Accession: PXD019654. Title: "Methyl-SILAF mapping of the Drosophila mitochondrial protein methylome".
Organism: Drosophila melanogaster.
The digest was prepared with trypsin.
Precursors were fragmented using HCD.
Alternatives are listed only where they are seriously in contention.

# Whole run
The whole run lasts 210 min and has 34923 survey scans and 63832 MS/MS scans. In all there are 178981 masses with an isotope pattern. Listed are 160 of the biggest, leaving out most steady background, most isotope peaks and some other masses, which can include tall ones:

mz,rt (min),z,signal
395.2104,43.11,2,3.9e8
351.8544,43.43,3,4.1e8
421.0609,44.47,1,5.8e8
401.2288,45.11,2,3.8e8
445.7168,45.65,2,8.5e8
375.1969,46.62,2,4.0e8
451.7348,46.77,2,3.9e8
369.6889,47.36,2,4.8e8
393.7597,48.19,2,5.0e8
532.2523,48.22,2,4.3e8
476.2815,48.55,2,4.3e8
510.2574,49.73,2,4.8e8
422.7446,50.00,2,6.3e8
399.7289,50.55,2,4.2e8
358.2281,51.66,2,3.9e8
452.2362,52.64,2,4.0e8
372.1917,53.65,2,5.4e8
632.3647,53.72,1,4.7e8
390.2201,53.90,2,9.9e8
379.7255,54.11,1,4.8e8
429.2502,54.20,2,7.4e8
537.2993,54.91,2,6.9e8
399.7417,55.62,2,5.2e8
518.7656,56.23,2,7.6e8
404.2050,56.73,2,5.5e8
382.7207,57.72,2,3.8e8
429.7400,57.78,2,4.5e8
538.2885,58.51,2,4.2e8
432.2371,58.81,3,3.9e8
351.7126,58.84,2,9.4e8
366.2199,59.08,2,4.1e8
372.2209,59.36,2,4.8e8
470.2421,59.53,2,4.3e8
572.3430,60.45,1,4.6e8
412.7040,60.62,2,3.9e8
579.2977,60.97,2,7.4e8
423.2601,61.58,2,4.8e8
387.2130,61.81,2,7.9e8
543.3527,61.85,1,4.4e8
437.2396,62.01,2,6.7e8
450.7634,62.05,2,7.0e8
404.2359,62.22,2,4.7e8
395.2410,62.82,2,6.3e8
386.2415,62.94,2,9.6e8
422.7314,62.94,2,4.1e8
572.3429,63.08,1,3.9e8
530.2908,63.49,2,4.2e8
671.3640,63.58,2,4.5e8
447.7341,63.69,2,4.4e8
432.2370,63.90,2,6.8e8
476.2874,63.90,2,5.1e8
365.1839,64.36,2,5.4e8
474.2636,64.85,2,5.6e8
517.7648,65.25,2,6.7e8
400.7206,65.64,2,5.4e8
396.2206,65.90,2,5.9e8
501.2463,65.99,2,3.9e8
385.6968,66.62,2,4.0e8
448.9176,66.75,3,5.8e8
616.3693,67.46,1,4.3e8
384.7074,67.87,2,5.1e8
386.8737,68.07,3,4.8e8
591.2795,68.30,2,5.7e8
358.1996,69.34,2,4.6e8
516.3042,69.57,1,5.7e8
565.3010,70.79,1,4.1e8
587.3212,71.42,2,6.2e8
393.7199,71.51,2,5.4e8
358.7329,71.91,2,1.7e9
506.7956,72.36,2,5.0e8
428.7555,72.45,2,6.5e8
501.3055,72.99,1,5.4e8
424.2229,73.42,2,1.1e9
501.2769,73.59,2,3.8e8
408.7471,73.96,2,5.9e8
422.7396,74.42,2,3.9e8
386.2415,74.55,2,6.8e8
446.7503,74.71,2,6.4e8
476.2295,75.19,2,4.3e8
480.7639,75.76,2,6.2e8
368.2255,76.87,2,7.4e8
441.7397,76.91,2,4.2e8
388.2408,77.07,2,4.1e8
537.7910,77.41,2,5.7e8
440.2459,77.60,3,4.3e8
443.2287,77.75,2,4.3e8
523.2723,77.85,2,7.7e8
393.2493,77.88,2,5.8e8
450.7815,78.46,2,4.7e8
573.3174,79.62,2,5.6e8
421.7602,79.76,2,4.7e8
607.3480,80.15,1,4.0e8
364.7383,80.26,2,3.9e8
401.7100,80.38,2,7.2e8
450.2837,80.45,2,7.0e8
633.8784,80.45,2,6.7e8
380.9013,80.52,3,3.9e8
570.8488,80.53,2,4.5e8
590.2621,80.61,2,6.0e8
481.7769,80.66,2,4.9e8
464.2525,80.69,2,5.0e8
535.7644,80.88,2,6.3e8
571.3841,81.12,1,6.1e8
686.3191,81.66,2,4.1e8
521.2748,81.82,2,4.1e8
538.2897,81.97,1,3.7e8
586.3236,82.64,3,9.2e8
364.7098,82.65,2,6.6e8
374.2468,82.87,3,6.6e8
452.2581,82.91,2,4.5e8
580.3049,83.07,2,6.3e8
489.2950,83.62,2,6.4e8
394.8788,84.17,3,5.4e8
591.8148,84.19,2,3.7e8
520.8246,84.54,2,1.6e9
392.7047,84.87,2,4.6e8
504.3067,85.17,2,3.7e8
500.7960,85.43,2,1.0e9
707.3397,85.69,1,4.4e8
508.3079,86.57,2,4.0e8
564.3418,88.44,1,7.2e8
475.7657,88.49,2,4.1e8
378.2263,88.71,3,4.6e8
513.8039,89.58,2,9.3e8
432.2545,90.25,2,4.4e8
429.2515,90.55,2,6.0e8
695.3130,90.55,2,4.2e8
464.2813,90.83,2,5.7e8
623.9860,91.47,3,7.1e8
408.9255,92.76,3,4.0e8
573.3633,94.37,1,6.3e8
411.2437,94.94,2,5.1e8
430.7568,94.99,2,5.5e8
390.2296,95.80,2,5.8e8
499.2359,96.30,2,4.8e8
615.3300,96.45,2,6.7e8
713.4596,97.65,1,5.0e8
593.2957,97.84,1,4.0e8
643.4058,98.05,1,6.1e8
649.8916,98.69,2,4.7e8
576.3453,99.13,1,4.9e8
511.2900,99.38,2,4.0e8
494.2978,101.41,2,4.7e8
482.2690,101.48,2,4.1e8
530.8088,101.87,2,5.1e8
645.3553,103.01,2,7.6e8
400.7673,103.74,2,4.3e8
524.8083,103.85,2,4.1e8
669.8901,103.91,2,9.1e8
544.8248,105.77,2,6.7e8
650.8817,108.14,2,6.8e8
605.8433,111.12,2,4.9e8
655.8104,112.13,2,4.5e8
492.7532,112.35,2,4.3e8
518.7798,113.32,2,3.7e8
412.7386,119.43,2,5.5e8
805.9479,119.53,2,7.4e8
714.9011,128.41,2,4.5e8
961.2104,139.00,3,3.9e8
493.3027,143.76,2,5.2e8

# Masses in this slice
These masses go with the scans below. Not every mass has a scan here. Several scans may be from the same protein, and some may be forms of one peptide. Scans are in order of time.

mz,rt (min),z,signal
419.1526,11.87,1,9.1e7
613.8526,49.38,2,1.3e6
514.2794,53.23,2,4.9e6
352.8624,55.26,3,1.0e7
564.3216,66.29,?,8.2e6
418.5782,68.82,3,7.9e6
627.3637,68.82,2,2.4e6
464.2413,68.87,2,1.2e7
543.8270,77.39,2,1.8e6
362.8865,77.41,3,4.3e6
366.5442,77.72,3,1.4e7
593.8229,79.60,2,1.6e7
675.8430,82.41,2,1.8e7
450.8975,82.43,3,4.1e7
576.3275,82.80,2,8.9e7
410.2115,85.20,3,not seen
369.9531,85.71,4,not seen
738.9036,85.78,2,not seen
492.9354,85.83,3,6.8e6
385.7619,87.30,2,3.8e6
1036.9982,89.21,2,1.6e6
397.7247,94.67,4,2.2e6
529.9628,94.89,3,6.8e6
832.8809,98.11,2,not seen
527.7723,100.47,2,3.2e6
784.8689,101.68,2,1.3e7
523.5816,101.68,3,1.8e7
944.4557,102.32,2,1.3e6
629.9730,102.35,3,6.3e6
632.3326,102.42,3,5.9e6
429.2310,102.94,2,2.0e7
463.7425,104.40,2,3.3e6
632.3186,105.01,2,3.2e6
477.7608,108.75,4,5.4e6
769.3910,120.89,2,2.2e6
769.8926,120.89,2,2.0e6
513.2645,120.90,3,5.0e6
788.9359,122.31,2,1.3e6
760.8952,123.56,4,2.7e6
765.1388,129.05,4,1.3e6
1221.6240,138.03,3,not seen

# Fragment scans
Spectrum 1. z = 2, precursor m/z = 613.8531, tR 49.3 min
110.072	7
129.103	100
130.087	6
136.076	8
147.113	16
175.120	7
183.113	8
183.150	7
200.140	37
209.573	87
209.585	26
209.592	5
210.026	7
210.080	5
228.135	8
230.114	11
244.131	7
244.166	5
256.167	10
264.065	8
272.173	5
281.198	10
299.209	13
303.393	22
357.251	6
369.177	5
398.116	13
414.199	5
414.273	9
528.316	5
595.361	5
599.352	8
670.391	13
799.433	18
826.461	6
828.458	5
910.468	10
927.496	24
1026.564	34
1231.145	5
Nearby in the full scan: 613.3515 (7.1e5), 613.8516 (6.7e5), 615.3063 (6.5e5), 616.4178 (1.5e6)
First choice: AKVQEAANGPLK at M+1
Match confidence: 99%
Source protein: Glyceraldehyde-3-phosphate dehydrogenase 2 (Gapdh2, P07487)
What each peak is: y1-H2O (129.103), y1-NH3 (130.087), y1 (147.113), b2-NH3 (183.113), b2 (200.140), b3-H2O (281.198), b3 (299.209), y3 (357.251), y4 (414.273), y5 (528.316), y6 (599.352), y7 (670.391), y8 (799.433), y9-NH3 (910.468), y9 (927.496), y10 (1026.564)

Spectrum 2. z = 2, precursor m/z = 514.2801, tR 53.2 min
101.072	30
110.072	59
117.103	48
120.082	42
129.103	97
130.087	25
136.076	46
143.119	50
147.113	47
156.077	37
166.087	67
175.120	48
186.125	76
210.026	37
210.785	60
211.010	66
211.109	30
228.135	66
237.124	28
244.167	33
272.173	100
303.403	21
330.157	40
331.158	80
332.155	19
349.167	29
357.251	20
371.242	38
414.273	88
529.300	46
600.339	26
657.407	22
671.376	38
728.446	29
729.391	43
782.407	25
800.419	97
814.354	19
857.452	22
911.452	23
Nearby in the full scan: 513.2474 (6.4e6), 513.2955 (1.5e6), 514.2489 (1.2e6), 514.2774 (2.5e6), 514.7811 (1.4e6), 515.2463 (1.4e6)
First choice: VQEAAN[Deamidated]GPLK
Match confidence: 90%
Source protein: Glyceraldehyde-3-phosphate dehydrogenase 2 (Gapdh2, P07487)
What each peak is: Q immonium (101.072), y1-H2O (129.103), y1-NH3 (130.087), y1 (147.113), b2-NH3 (211.109), b2 (228.135), y3 (357.251), y4 (414.273), y5 (529.300), y6 (600.339), y7 (671.376), y8-H2O (782.407), y8 (800.419), y9-NH3 (911.452)

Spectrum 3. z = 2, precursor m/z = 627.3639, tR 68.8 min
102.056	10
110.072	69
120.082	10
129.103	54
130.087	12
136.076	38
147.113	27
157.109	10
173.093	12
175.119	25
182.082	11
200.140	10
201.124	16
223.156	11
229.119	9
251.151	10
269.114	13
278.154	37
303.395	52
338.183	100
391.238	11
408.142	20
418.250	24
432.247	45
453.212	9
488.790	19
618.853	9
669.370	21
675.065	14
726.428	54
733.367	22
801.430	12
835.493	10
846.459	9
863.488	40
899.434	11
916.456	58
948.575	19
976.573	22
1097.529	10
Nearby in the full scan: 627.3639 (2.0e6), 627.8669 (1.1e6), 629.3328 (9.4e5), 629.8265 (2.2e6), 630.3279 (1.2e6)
First choice: RTQLLNHIMK
Match confidence: 90%
Source protein: SD19278p (Tim23, Q8MRW1)
What each peak is: H immonium (110.072), y1-H2O (129.103), y1-NH3 (130.087), y1 (147.113), y2 (278.154), y3 (391.238), b7++ (432.247), b8++ (488.790), parent-NH3++ (618.853), b6 (726.428), a7 (835.493), b7-NH3 (846.459), b7 (863.488), a8 (948.575), b8 (976.573)

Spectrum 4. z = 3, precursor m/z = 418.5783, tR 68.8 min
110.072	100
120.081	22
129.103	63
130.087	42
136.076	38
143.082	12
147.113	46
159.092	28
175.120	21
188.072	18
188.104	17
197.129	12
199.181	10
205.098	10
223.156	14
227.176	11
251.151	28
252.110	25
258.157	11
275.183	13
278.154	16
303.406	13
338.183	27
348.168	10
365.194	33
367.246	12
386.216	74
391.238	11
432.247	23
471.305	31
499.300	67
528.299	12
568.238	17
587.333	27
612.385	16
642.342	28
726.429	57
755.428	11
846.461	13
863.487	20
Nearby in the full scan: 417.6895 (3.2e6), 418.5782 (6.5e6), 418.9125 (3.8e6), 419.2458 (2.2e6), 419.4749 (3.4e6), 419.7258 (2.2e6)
The same neutral mass as scan 3, in a different charge state and at about the same time. Recurring here: scan 3's b6, b7, b7++, y1, y2 and y3.
First choice: RTQLLNHIMK
Match confidence: 99%
Source protein: SD19278p (Tim23, Q8MRW1)
What each peak is: H immonium (110.072), y1-H2O (129.103), y1-NH3 (130.087), y1 (147.113), int. LL-CO (199.181), int. HI-CO (223.156), int. LL (227.176), int. HI (251.151), int. NH (252.110), b2 (258.157), y2 (278.154), int. LNH (365.194), b3 (386.216), y3 (391.238), b7++ (432.247), a4 (471.305), b4 (499.300), y4 (528.299), b5 (612.385), y5 (642.342), b6 (726.429), y6 (755.428), b7-NH3 (846.461), b7 (863.487)

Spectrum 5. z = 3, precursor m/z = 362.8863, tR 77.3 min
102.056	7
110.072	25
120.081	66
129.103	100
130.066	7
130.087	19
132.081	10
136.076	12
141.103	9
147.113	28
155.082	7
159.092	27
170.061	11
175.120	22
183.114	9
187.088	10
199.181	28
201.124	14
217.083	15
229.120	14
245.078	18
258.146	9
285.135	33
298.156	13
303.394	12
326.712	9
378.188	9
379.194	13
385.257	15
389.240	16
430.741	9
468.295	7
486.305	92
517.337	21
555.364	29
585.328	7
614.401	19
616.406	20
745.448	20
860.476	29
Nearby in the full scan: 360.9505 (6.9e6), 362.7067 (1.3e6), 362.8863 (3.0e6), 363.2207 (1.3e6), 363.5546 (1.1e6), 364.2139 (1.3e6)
First choice: LLDEVKIEK
Match confidence: 99%
Source protein: Presequence protease, mitochondrial (CG3107, Q9V9E3)
What each peak is: E immonium (102.056), y1-H2O (129.103), y1-NH3 (130.087), y1 (147.113), a2 (199.181), y2-H2O (258.146), y3 (389.240), y7++ (430.741), y4 (517.337), y5 (616.406), y6 (745.448), y7 (860.476)

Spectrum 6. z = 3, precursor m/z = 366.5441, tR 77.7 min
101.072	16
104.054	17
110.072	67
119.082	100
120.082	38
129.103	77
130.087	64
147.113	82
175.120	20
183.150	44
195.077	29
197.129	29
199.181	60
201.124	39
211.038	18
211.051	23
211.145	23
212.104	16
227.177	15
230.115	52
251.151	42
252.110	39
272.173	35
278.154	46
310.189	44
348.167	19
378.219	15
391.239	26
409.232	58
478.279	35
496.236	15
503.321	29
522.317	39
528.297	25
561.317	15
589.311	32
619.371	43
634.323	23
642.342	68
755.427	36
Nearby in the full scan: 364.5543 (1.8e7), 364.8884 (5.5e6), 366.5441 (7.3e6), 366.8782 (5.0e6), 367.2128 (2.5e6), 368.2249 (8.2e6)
Relative to scan 4, the neutral mass is about 156.10 Da lighter. The peaks in common include scan 4's y1, y2, y3, y4, y5 and y6. Shifted by that mass: that scan's b3 to 230.115 (b2 here).
First choice: TQLLNHIMK
Match confidence: 99%
Source protein: SD19278p (Tim23, Q8MRW1)
What each peak is: Q immonium (101.072), M immonium (104.054), H immonium (110.072), y1-H2O (129.103), y1-NH3 (130.087), y1 (147.113), b2-H2O (212.104), b2 (230.115), y2 (278.154), y6++ (378.219), y3 (391.239), int. LLNH (478.279), int. NHIM (496.236), y4 (528.297), y5 (642.342), y6 (755.427)

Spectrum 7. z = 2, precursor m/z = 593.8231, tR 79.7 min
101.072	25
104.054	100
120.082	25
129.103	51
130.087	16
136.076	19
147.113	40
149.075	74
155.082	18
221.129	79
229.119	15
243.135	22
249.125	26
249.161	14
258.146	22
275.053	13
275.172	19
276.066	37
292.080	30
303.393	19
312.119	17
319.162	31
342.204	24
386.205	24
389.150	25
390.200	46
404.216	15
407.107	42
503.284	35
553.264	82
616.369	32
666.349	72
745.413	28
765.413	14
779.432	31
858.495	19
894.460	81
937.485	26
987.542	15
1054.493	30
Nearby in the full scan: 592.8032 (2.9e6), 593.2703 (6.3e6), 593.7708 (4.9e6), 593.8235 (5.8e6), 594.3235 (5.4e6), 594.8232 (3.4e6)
First choice: QAELELVEQK
Match confidence: 99%
Source protein: Presequence protease, mitochondrial (CG3107, Q9V9E3)
What each peak is: a1 (101.072), y1-H2O (129.103), y1-NH3 (130.087), y1 (147.113), int. VE (229.119), int. EL (243.135), y2-NH3 (258.146), y2 (275.172), b3-NH3 (312.119), int. ELV (342.204), y3-H2O (386.205), y3 (404.216), y4 (503.284), b5-H2O (553.264), y5 (616.369), b6-H2O (666.349), y6 (745.413), b7-H2O (765.413), y7 (858.495), b8-H2O (894.460), y8 (987.542)

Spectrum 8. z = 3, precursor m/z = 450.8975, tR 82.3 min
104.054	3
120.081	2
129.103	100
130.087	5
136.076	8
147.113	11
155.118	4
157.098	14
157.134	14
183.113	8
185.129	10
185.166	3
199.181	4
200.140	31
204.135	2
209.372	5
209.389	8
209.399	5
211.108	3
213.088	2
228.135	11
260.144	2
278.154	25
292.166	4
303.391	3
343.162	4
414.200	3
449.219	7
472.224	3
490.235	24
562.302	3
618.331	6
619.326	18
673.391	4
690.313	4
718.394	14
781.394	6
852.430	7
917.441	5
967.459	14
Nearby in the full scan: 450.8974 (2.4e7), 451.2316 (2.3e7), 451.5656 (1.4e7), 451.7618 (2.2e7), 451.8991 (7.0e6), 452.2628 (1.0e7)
First choice: GVNLDAYKPDMK
Match confidence: 99%
Source protein: Glyceraldehyde-3-phosphate dehydrogenase 2 (Gapdh2, P07487)
What each peak is: M immonium (104.054), a2 (129.103), y1-NH3 (130.087), Y immonium (136.076), y1 (147.113), b2 (157.098), int. NL-CO (200.140), int. PD (213.088), int. NL (228.135), y2-H2O (260.144), y2 (278.154), int. YK (292.166), int. NLD (343.162), int. NLDA (414.200), y4-H2O (472.224), y4 (490.235), y5 (618.331), y6 (781.394), y7 (852.430), y8 (967.459)

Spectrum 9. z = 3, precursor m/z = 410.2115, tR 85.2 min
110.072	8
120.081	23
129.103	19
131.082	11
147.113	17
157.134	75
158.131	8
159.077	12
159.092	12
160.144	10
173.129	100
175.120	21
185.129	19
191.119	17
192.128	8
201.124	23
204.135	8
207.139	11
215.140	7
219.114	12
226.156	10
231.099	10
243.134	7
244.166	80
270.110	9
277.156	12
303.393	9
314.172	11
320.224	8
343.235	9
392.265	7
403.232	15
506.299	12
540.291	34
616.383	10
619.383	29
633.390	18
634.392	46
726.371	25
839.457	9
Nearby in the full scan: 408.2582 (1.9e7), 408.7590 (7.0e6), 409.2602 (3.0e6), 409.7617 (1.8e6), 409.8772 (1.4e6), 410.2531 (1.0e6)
First choice: TGTELWHIDR at M+1
Match confidence: 99%
Source protein: Presequence protease, mitochondrial (CG3107, Q9V9E3)
What each peak is: H immonium (110.072), a2 (131.082), b2 (159.077), W immonium (159.092), y1 (175.120), y3 (403.232), y4 (540.291), y5 (726.371), y6 (839.457)

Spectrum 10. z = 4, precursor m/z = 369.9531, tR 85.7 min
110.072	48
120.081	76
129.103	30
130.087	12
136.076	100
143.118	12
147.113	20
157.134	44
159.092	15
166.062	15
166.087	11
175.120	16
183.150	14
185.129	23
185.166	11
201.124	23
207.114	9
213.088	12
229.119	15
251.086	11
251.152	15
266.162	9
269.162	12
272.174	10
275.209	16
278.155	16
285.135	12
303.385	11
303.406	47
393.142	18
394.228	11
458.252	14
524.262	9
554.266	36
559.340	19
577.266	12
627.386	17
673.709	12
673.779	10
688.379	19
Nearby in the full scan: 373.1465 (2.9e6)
First choice: LAYNDLVEFHKK
Match confidence: 99%
Source protein: Presequence protease, mitochondrial (CG3107, Q9V9E3)
What each peak is: H immonium (110.072), F immonium (120.081), y1-H2O (129.103), y1-NH3 (130.087), Y immonium (136.076), y1 (147.113), a2 (157.134), b2 (185.129), int. DL-CO (201.124), int. DL (229.119), int. HK (266.162), y2 (275.209), int. FH (285.135), int. YND (393.142), y6++ (394.228), y4 (559.340), b5 (577.266), y5 (688.379)

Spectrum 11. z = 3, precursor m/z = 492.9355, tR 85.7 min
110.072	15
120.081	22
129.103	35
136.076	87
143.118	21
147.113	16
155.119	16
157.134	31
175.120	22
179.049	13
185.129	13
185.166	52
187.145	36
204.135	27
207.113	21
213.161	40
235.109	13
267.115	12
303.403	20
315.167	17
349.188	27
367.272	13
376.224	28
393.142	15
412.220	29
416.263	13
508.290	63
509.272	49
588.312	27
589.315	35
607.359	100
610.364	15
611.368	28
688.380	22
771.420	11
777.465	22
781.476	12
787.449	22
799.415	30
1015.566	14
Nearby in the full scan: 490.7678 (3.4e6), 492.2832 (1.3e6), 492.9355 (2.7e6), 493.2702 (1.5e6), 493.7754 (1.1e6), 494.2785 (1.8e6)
Same neutral mass as scan 10, at another charge and at about the same time. Recurring here: scan 10's b2, y1 and y5.
First choice: LAYNDLVEFHKK
Match confidence: 90%
Source protein: Presequence protease, mitochondrial (CG3107, Q9V9E3)
What each peak is: H immonium (110.072), F immonium (120.081), y1-H2O (129.103), Y immonium (136.076), y1 (147.113), a2 (157.134), b2 (185.129), int. YND (393.142), y8++ (508.290), y5 (688.380), y6 (787.449), y8 (1015.566)

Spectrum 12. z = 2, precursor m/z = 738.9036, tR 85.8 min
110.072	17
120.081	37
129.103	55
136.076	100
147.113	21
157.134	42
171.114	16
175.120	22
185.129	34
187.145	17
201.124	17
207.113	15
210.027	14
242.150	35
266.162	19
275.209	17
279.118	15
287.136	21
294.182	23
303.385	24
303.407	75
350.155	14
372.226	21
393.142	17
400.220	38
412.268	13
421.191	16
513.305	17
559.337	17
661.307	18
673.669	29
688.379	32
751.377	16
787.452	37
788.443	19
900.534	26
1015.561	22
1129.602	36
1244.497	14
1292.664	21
The same neutral mass as scan 11, in a different charge state and at about the same time. Recurring here: scan 11's b2, y1, y5, y6 and y8.
First choice: LAYNDLVEFHKK
Match confidence: 90%
Source protein: Presequence protease, mitochondrial (CG3107, Q9V9E3)
What each peak is: H immonium (110.072), F immonium (120.081), y1-H2O (129.103), Y immonium (136.076), y1 (147.113), a2 (157.134), b2 (185.129), int. HK (266.162), y2 (275.209), int. YND (393.142), y3 (412.268), y4 (559.337), y5 (688.379), y6 (787.452), y7 (900.534), y8 (1015.561), y9 (1129.602), y10 (1292.664)

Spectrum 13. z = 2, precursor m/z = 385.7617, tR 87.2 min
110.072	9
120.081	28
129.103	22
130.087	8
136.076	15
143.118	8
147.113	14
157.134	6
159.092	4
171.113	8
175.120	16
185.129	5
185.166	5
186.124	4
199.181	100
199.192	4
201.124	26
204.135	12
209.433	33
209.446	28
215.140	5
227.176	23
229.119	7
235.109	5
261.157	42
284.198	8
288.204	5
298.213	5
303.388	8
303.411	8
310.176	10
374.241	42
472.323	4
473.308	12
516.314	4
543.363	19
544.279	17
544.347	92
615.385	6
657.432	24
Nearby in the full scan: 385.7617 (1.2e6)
First choice: LLAVLGGK
Match confidence: 99%
Source protein: Large ribosomal subunit protein P2 (RpLP2, P05389)
What each peak is: y1-H2O (129.103), y1-NH3 (130.087), int. AV-CO (143.118), y1 (147.113), int. LA-CO (157.134), int. AV (171.113), int. LA (185.129), y2-H2O (186.124), a2 (199.181), y2 (204.135), b2 (227.176), y3 (261.157), int. LAV (284.198), b3 (298.213), y4 (374.241), y5 (473.308), y6 (544.347), y7 (657.432)

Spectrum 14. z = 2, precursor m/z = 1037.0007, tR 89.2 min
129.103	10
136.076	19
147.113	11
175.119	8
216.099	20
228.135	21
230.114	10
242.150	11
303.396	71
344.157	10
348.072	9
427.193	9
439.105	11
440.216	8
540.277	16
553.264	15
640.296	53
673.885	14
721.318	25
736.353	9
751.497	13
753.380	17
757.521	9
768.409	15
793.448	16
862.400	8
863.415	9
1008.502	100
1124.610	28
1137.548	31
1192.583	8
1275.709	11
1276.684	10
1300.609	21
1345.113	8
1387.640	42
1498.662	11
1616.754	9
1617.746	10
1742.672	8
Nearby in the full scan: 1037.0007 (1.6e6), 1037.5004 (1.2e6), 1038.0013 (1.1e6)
First choice: GAINTTQSYEPSAISNYEK
Match confidence: 99%
Source protein: Presequence protease, mitochondrial (CG3107, Q9V9E3)
What each peak is: y1-H2O (129.103), Y immonium (136.076), y1 (147.113), int. NT (216.099), int. IN (228.135), int. TQ (230.114), b3 (242.150), b5-NH3 (440.216), b6-H2O (540.277), y4 (553.264), y5 (640.296), y6-NH3 (736.353), y6 (753.380), y9 (1008.502), y10 (1137.548), y11 (1300.609), y12 (1387.640), y13-NH3 (1498.662), y14 (1616.754), b16-NH3 (1617.746)

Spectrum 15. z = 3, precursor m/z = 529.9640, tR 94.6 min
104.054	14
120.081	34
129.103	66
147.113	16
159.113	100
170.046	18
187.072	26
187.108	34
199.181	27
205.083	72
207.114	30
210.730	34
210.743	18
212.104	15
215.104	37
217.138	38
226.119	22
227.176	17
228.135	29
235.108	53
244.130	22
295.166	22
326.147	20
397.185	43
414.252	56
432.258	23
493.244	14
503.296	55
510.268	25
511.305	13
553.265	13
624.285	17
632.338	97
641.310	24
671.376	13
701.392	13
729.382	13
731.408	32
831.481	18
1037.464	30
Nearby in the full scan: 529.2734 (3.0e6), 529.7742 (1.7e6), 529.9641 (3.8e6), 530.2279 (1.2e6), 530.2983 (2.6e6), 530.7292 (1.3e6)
First choice: SVDKLADKVEASLGR
Match confidence: 90%
Source protein: RE45833p (Fundc1, Q9VL16)
What each peak is: a2 (159.113), b2 (187.108), y4-H2O (414.252), y4 (432.258), y5 (503.296), y6 (632.338), y13++ (701.392), b7 (729.382), y7 (731.408)

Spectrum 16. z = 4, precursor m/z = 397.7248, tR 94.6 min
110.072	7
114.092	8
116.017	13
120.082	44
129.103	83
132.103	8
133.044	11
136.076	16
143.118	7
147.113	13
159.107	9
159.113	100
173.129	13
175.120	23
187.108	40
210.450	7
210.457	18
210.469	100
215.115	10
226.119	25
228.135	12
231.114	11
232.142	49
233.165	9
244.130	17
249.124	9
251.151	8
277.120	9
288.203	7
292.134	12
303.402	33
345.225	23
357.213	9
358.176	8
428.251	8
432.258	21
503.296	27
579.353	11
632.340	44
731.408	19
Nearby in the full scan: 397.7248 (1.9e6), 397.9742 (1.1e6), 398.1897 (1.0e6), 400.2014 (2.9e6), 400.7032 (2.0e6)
Same neutral mass as scan 15, at another charge and at about the same time. Recurring here: that scan's b2, y4, y5, y6 and y7.
First choice: SVDKLADKVEASLGR
Match confidence: 99%
Source protein: RE45833p (Fundc1, Q9VL16)
What each peak is: a2 (159.113), y1 (175.120), b2 (187.108), y2-NH3 (215.115), y2 (232.142), y3 (345.225), int. DKL (357.213), int. DKLA (428.251), y4 (432.258), y5 (503.296), y6 (632.340), y7 (731.408)

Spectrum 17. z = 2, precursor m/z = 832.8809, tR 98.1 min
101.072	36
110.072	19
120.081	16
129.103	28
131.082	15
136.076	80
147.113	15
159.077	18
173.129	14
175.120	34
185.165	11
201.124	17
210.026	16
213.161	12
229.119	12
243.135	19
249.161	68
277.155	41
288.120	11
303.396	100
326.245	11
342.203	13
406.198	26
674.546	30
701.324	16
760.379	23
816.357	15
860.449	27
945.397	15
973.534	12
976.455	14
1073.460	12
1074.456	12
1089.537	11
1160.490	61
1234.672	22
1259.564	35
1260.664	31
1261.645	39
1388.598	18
First choice: LYEVSQEDFESYR
Match confidence: 99%
Source protein: Presequence protease, mitochondrial (CG3107, Q9V9E3)
What each peak is: Q immonium (101.072), F immonium (120.081), Y immonium (136.076), y1 (175.120), int. EV-CO (201.124), int. EV (229.119), a2 (249.161), b2 (277.155), b3 (406.198), y5 (701.324), y6 (816.357), y7 (945.397), y8 (1073.460), y8 isotope (1074.456), y9 (1160.490), y10 (1259.564), y11 (1388.598)

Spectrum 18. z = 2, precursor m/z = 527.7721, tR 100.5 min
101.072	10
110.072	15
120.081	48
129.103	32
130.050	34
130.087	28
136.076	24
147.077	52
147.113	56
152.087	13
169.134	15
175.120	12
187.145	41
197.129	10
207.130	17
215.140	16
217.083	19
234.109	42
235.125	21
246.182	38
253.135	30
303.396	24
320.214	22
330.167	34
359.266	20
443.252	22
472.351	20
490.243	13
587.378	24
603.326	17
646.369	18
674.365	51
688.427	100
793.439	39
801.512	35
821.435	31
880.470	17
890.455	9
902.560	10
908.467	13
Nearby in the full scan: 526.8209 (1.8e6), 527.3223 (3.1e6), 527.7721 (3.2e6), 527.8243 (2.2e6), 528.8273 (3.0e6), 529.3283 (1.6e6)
First choice: GRFELAFSQ
Match confidence: 99%
Source protein: SD19278p (Tim23, Q8MRW1)
What each peak is: Q immonium (101.072), F immonium (120.081), y1-NH3 (130.050), y1 (147.077), y2-NH3 (217.083), y2 (234.109), b4 (490.243), b5 (603.326), a6 (646.369), b6 (674.365), a7 (793.439), b7 (821.435), a8 (880.470), b8-H2O (890.455), b8 (908.467)

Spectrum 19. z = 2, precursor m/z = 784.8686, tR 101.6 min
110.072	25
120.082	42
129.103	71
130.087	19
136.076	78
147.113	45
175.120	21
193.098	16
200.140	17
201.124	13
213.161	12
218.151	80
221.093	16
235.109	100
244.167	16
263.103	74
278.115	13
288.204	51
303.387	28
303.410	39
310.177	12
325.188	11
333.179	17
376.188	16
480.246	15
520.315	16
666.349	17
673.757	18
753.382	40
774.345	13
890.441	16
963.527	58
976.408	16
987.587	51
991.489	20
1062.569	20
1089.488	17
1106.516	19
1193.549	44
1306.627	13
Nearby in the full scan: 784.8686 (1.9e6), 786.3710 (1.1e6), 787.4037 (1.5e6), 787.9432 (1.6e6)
First choice: DFLSDTHSSVFDAK
Match confidence: 99%
Source protein: Glyceraldehyde-3-phosphate dehydrogenase 2 (Gapdh2, P07487)
What each peak is: H immonium (110.072), F immonium (120.082), y1-H2O (129.103), y1-NH3 (130.087), y1 (147.113), y2-H2O (200.140), y2-NH3 (201.124), y2 (218.151), a2 (235.109), b2 (263.103), y3 (333.179), b3 (376.188), y4 (480.246), y6 (666.349), y7 (753.382), y8 (890.441), y9 (991.489), b10 (1089.488), y10 (1106.516), y11 (1193.549), y12 (1306.627)

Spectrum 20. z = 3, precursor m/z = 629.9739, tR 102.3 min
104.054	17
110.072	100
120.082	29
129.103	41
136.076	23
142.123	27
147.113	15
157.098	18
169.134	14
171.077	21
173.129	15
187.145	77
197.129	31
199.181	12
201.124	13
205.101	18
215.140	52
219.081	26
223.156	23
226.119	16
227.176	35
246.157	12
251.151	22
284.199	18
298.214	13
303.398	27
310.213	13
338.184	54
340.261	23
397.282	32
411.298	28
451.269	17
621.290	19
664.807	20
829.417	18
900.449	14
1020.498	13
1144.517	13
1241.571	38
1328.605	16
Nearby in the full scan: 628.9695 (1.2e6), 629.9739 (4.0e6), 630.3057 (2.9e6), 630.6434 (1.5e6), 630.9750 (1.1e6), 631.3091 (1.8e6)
First choice: LTLTMSPDEAYEDKFK
Match confidence: 90%
Source protein: Presequence protease, mitochondrial (CG3107, Q9V9E3)
What each peak is: M immonium (104.054), F immonium (120.082), y1-H2O (129.103), Y immonium (136.076), y1 (147.113), a2 (187.145), b2-H2O (197.129), b2 (215.140), b3-H2O (310.213), y10++ (621.290), y11++ (664.807), y6 (829.417), y7 (900.449), y9 (1144.517), y10 (1241.571), y11 (1328.605)

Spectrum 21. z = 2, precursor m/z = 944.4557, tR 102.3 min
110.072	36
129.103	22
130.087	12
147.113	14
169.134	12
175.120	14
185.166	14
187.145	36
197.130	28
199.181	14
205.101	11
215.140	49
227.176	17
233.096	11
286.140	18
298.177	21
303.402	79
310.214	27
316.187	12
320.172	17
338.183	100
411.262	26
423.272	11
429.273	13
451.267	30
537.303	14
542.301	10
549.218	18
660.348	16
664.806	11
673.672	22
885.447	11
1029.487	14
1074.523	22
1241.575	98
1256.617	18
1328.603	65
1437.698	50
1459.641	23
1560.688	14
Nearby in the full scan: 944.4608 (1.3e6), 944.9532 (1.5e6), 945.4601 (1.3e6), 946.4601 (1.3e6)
Same neutral mass as scan 20, at another charge and at about the same time. The peaks in common include that scan's b2, y1, y10, y11 and y11++.
First choice: LTLTMSPDEAYEDKFK
Match confidence: 99%
Source protein: Presequence protease, mitochondrial (CG3107, Q9V9E3)
What each peak is: y1-H2O (129.103), y1-NH3 (130.087), y1 (147.113), a2 (187.145), b2-H2O (197.130), int. TM-CO (205.101), b2 (215.140), int. TM (233.096), int. TLT-H2O (298.177), b3-H2O (310.214), int. TLT (316.187), b4-H2O (411.262), b4 (429.273), y4 (537.303), b5-H2O (542.301), y11++ (664.806), y8 (1029.487), y10 (1241.575), y11 (1328.603), y12 (1459.641), y13 (1560.688)

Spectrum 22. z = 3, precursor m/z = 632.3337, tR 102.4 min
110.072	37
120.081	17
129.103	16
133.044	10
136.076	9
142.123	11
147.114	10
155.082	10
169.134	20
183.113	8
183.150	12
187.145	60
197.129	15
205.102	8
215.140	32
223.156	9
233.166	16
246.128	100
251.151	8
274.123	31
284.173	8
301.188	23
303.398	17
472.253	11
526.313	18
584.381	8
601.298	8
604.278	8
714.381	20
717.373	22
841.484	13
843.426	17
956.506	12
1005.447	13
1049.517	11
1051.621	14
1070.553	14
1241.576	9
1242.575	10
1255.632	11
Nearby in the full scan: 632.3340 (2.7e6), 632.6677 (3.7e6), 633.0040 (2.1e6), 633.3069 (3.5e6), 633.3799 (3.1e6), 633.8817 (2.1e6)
First choice: C[Carbamidomethyl]ILGPVNANLELETSHK
Match confidence: 99%
Source protein: Presequence protease, mitochondrial (CG3107, Q9V9E3)
What each peak is: H immonium (110.072), y1-H2O (129.103), a1 (133.044), y1 (147.114), int. GP (155.082), int. PV-CO (169.134), int. PV (197.129), a2 (246.128), b2 (274.123), y2 (284.173), y4 (472.253), y5 (601.298), y6 (714.381), y13-H2O++ (717.373), y7 (843.426), y8 (956.506), y9 (1070.553), y11 (1255.632)

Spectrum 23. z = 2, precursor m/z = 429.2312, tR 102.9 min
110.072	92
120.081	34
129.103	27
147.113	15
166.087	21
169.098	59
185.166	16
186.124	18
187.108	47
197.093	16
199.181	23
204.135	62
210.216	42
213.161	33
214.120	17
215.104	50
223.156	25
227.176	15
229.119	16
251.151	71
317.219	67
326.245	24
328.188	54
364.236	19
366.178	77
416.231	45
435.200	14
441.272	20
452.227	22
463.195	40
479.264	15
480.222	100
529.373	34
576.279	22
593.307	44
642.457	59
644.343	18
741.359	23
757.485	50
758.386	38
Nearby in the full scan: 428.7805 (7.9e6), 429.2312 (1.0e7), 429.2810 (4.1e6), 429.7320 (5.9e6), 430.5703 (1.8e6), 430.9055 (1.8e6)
First choice: VNDLHIF
Match confidence: 65%
Source protein: RE45833p (Fundc1, Q9VL16), if the peptide is right
What each peak is: H immonium (110.072), F immonium (120.081), y1 (166.087), a2 (186.124), b2-NH3 (197.093), b2 (214.120), int. LHI (364.236), int. DLH (366.178), y3 (416.231), int. DLHI (479.264), int. NDLH (480.222), y5 (644.343), y6-NH3 (741.359), y6 (758.386)

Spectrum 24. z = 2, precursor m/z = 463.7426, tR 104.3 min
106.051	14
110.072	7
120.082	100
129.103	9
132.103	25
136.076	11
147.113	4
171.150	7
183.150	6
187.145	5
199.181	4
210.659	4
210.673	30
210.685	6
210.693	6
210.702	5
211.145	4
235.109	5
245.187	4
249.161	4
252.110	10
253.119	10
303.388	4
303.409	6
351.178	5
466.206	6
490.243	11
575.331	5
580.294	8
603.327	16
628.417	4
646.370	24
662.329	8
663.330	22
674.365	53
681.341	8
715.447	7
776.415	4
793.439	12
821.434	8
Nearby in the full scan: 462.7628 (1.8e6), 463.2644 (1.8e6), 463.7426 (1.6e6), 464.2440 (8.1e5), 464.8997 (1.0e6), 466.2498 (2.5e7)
Relative to scan 18, the neutral mass is about 128.06 Da lighter. Recurring here: scan 18's b4, b5, b6 and b7. Moved by the same mass: scan 18's y2 to 106.051 (y1 here).
First choice: GRFELAFS
Match confidence: 95%
Source protein: SD19278p (Tim23, Q8MRW1)
What each peak is: y1 (106.051), F immonium (120.082), y2-H2O (235.109), y2 (253.119), b4 (490.243), a5 (575.331), b5 (603.327), a6 (646.370), b6 (674.365), a7 (793.439), b7 (821.434)

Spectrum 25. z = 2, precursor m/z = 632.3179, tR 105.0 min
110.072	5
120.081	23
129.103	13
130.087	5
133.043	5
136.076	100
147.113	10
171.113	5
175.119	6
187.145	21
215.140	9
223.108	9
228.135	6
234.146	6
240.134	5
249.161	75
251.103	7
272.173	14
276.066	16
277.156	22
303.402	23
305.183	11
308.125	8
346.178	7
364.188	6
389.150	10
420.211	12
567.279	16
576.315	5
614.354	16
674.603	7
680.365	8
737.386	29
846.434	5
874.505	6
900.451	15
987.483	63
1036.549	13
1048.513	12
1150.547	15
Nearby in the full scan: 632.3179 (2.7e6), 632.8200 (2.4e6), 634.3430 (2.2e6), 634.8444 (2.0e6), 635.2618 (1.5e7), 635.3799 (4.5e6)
First choice: IYSYGLFDASK
Match confidence: 99%
Source protein: Presequence protease, mitochondrial (CG3107, Q9V9E3)
What each peak is: F immonium (120.081), y1-H2O (129.103), y1-NH3 (130.087), Y immonium (136.076), y1 (147.113), int. GL (171.113), int. YS-CO (223.108), y2 (234.146), a2 (249.161), int. YS (251.103), b2 (277.156), y3 (305.183), int. SYG (308.125), b3-H2O (346.178), b3 (364.188), y4 (420.211), y5 (567.279), y6 (680.365), y7 (737.386), y8 (900.451), y9 (987.483), y10 (1150.547)

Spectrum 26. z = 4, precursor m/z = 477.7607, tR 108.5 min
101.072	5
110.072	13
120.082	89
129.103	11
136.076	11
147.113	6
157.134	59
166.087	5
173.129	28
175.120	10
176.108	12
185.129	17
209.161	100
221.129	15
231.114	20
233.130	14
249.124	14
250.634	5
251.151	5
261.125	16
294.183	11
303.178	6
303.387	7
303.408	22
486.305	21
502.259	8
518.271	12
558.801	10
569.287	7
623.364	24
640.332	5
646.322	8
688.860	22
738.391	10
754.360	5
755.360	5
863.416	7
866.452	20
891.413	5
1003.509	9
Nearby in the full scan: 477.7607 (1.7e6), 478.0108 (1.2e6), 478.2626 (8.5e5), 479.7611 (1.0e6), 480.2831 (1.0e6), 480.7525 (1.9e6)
First choice: ALFTVPYLHQDHPTLR
Match confidence: 99%
Source protein: Presequence protease, mitochondrial (CG3107, Q9V9E3)
What each peak is: Q immonium (101.072), H immonium (110.072), F immonium (120.082), Y immonium (136.076), a2 (157.134), y1 (175.120), b2 (185.129), int. FT-CO (221.129), int. FT-H2O (231.114), int. PY-CO (233.130), int. FT (249.124), int. LH (251.151), int. PY (261.125), y5-H2O++ (303.178), y4 (486.305), y8++ (502.259), y9++ (558.801), y5 (623.364), y10++ (640.332), y11++ (688.860), y6 (738.391), y7 (866.452), y8 (1003.509)

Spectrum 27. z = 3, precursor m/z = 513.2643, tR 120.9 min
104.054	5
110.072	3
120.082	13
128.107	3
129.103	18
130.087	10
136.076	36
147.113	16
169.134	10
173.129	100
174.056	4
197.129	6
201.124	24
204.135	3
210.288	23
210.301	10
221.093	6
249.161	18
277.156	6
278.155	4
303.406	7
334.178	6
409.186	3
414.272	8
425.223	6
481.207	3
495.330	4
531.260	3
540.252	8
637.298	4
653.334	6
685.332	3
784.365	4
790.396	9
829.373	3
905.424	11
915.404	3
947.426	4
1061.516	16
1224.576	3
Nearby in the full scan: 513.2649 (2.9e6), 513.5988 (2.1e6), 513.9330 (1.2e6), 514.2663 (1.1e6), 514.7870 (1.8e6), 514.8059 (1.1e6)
First choice: SLLYGVDHIDFMK
Match confidence: 99%
Source protein: Presequence protease, mitochondrial (CG3107, Q9V9E3)
What each peak is: M immonium (104.054), H immonium (110.072), F immonium (120.082), y1-H2O (129.103), y1-NH3 (130.087), Y immonium (136.076), y1 (147.113), a2 (173.129), b2 (201.124), int. YG (221.093), int. LY-CO (249.161), int. LY (277.156), y2 (278.155), int. LYG (334.178), int. GVDH (409.186), y3 (425.223), int. DHID (481.207), y9++ (531.260), y4 (540.252), y5 (653.334), y6 (790.396), y7 (905.424), y9 (1061.516), y10 (1224.576)

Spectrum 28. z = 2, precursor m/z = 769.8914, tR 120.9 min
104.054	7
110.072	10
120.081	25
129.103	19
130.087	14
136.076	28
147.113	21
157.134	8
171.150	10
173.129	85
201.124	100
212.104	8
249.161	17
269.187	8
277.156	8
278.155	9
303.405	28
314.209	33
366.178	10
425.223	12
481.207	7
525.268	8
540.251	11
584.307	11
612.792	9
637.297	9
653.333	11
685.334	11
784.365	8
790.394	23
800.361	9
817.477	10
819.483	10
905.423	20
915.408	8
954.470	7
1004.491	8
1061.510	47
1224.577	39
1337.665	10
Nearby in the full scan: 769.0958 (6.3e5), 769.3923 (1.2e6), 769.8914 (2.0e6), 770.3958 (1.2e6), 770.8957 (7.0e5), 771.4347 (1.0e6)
First choice: SLLYGVDHIDFMK at M+1
Match confidence: 99%
Source protein: Presequence protease, mitochondrial (CG3107, Q9V9E3)
What each peak is: M immonium (104.054), H immonium (110.072), F immonium (120.081), y1-H2O (129.103), y1-NH3 (130.087), Y immonium (136.076), y1 (147.113), a2 (173.129), b2 (201.124), int. LY-CO (249.161), int. LY (277.156), y2 (278.155), b3 (314.209), int. DHI (366.178), y3 (425.223), int. DHID (481.207), y4 (540.251), y10++ (612.792), y5 (653.333), y6 (790.394), y7 (905.423), y8 (1004.491), y9 (1061.510), y10 (1224.577), y11 (1337.665)

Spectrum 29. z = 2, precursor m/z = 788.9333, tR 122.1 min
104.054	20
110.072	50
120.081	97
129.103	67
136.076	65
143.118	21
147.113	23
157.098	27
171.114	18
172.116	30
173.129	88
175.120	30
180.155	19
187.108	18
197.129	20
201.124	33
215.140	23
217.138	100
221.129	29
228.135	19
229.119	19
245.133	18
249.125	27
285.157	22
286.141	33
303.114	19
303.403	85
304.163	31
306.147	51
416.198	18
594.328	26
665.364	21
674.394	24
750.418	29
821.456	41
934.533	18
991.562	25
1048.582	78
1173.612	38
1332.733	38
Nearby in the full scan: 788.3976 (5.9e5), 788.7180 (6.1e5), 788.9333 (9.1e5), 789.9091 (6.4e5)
First choice: MIGGGIGGLAGVYNGLK
Match confidence: 99%
Source protein: SD19278p (Tim23, Q8MRW1)
What each peak is: M immonium (104.054), y1-H2O (129.103), Y immonium (136.076), y1 (147.113), a2 (217.138), int. IGG (228.135), b2 (245.133), int. NGL (285.157), b5 (416.198), y5 (594.328), y7 (750.418), y8 (821.456), y9 (934.533), y10 (991.562), y11 (1048.582), y15 (1332.733)

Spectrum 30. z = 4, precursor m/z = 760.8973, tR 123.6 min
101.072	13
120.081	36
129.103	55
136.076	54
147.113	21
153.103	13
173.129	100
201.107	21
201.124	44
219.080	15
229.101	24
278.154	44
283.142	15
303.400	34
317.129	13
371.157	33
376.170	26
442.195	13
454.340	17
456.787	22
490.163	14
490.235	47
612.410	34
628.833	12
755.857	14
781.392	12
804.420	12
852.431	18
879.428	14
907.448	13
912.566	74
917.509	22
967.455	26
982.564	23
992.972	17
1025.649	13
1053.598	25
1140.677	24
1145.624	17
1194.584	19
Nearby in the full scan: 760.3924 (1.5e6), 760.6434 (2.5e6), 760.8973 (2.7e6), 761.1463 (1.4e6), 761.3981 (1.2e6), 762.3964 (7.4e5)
First choice: KVIISAPSADAPMFVC[Carbamidomethyl]GVNLDAYKPDMK at M+3
Match confidence: 90%
Source protein: Glyceraldehyde-3-phosphate dehydrogenase 2 (Gapdh2, P07487)
What each peak is: F immonium (120.081), y1-H2O (129.103), Y immonium (136.076), y1 (147.113), y2 (278.154), int. VC[Carbamidomethyl]G (317.129), int. PSAD (371.157), int. PMF (376.170), int. PSADA (442.195), b4 (454.340), y4 (490.235), b6 (612.410), y13++ (755.857), y6 (781.392), y7 (852.431), y8 (967.455), b10 (982.564), y17++ (992.972), b11 (1053.598), y10 (1194.584)

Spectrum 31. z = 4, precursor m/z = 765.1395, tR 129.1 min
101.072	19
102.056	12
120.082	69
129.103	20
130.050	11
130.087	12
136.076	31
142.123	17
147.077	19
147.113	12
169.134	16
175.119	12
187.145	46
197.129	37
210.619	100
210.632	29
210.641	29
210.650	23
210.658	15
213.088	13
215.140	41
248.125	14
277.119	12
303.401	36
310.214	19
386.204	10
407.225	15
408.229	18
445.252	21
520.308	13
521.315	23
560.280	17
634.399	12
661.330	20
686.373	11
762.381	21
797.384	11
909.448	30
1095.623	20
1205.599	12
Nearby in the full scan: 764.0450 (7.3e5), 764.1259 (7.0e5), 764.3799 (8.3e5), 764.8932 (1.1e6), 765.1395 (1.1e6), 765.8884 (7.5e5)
First choice: LTLTMSPDEAYEDKFKQAELELVEQK at M+2
Match confidence: 60%
Source protein: Presequence protease, mitochondrial (CG3107, Q9V9E3), if the peptide is right
What each peak is: Q immonium (101.072), E immonium (102.056), F immonium (120.082), y1-H2O (129.103), y1-NH3 (130.087), Y immonium (136.076), y1 (147.113), a2 (187.145), b2-H2O (197.129), b2 (215.140), b3-H2O (310.214), y3-H2O (386.204)

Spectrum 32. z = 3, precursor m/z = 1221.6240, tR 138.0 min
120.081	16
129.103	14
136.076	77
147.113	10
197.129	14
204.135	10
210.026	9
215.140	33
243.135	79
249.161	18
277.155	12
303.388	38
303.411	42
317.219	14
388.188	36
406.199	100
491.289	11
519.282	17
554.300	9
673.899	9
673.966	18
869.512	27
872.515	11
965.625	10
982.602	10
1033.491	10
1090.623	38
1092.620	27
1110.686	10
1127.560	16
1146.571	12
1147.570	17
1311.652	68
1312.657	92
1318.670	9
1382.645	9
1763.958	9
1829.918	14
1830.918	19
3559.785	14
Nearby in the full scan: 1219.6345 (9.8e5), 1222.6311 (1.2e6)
First choice: no confident match

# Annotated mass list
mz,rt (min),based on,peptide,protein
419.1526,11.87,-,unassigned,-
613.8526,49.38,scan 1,AKVQEAANGPLK at M+1,Gapdh2
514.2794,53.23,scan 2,VQEAAN[Deamidated]GPLK,Gapdh2
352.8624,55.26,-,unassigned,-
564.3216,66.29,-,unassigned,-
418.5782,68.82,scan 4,RTQLLNHIMK,Tim23
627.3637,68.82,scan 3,RTQLLNHIMK,Tim23
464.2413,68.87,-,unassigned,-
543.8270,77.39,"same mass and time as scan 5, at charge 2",LLDEVKIEK,CG3107
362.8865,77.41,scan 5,LLDEVKIEK,CG3107
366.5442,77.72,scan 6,TQLLNHIMK,Tim23
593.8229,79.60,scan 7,QAELELVEQK,CG3107
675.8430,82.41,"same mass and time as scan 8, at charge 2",GVNLDAYKPDMK,Gapdh2
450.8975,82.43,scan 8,GVNLDAYKPDMK,Gapdh2
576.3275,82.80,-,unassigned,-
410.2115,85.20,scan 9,TGTELWHIDR at M+1,CG3107
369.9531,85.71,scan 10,LAYNDLVEFHKK,CG3107
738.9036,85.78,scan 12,LAYNDLVEFHKK,CG3107
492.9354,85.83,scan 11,LAYNDLVEFHKK,CG3107
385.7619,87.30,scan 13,LLAVLGGK,RpLP2
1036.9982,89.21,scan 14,GAINTTQSYEPSAISNYEK,CG3107
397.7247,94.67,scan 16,SVDKLADKVEASLGR,Fundc1
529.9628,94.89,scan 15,SVDKLADKVEASLGR,Fundc1
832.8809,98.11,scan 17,LYEVSQEDFESYR,CG3107
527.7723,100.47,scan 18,GRFELAFSQ,Tim23
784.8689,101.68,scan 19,DFLSDTHSSVFDAK,Gapdh2
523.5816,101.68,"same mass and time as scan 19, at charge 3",DFLSDTHSSVFDAK,Gapdh2
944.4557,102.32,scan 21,LTLTMSPDEAYEDKFK,CG3107
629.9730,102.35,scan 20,LTLTMSPDEAYEDKFK,CG3107
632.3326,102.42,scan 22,C[Carbamidomethyl]ILGPVNANLELETSHK,CG3107
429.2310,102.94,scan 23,VNDLHIF (uncertain),"Fundc1, if the peptide is right"
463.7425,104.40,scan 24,GRFELAFS,Tim23
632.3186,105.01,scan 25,IYSYGLFDASK,CG3107
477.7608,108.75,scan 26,ALFTVPYLHQDHPTLR,CG3107
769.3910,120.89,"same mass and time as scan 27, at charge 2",SLLYGVDHIDFMK,CG3107
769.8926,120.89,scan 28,SLLYGVDHIDFMK at M+1,CG3107
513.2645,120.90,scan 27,SLLYGVDHIDFMK,CG3107
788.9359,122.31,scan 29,MIGGGIGGLAGVYNGLK,Tim23
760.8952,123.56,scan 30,KVIISAPSADAPMFVC[Carbamidomethyl]GVNLDAYKPDMK at M+3,Gapdh2
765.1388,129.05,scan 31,LTLTMSPDEAYEDKFKQAELELVEQK at M+2 (uncertain),"CG3107, if the peptide is right"
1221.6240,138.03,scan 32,unassigned,-

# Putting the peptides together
- Scans 1, 2, 8, 19 and 30: 5 peptides of Glyceraldehyde-3-phosphate dehydrogenase 2 (Gapdh2, P07487). These scans cover residues 115-142, 257-268 and 282-295 of its 332 residues.
- Scans 3, 4, 6, 18, 24 and 29: 5 peptides of SD19278p (Tim23, Q8MRW1). These scans cover residues 67-75, 81-97 and 110-119 of its 206 residues.
- Scans 5, 7, 9, 10, 11, 12, 14, 17, 20, 21, 22, 25, 26, 27 and 28: 11 peptides of Presequence protease, mitochondrial (CG3107, Q9V9E3). These scans cover residues 96-105, 269-280, 289-299, 525-550, 553-561, 762-774, 804-822, 861-876, 972-984 and 1013-1029 of its 1034 residues. Scan 31 may belong here too.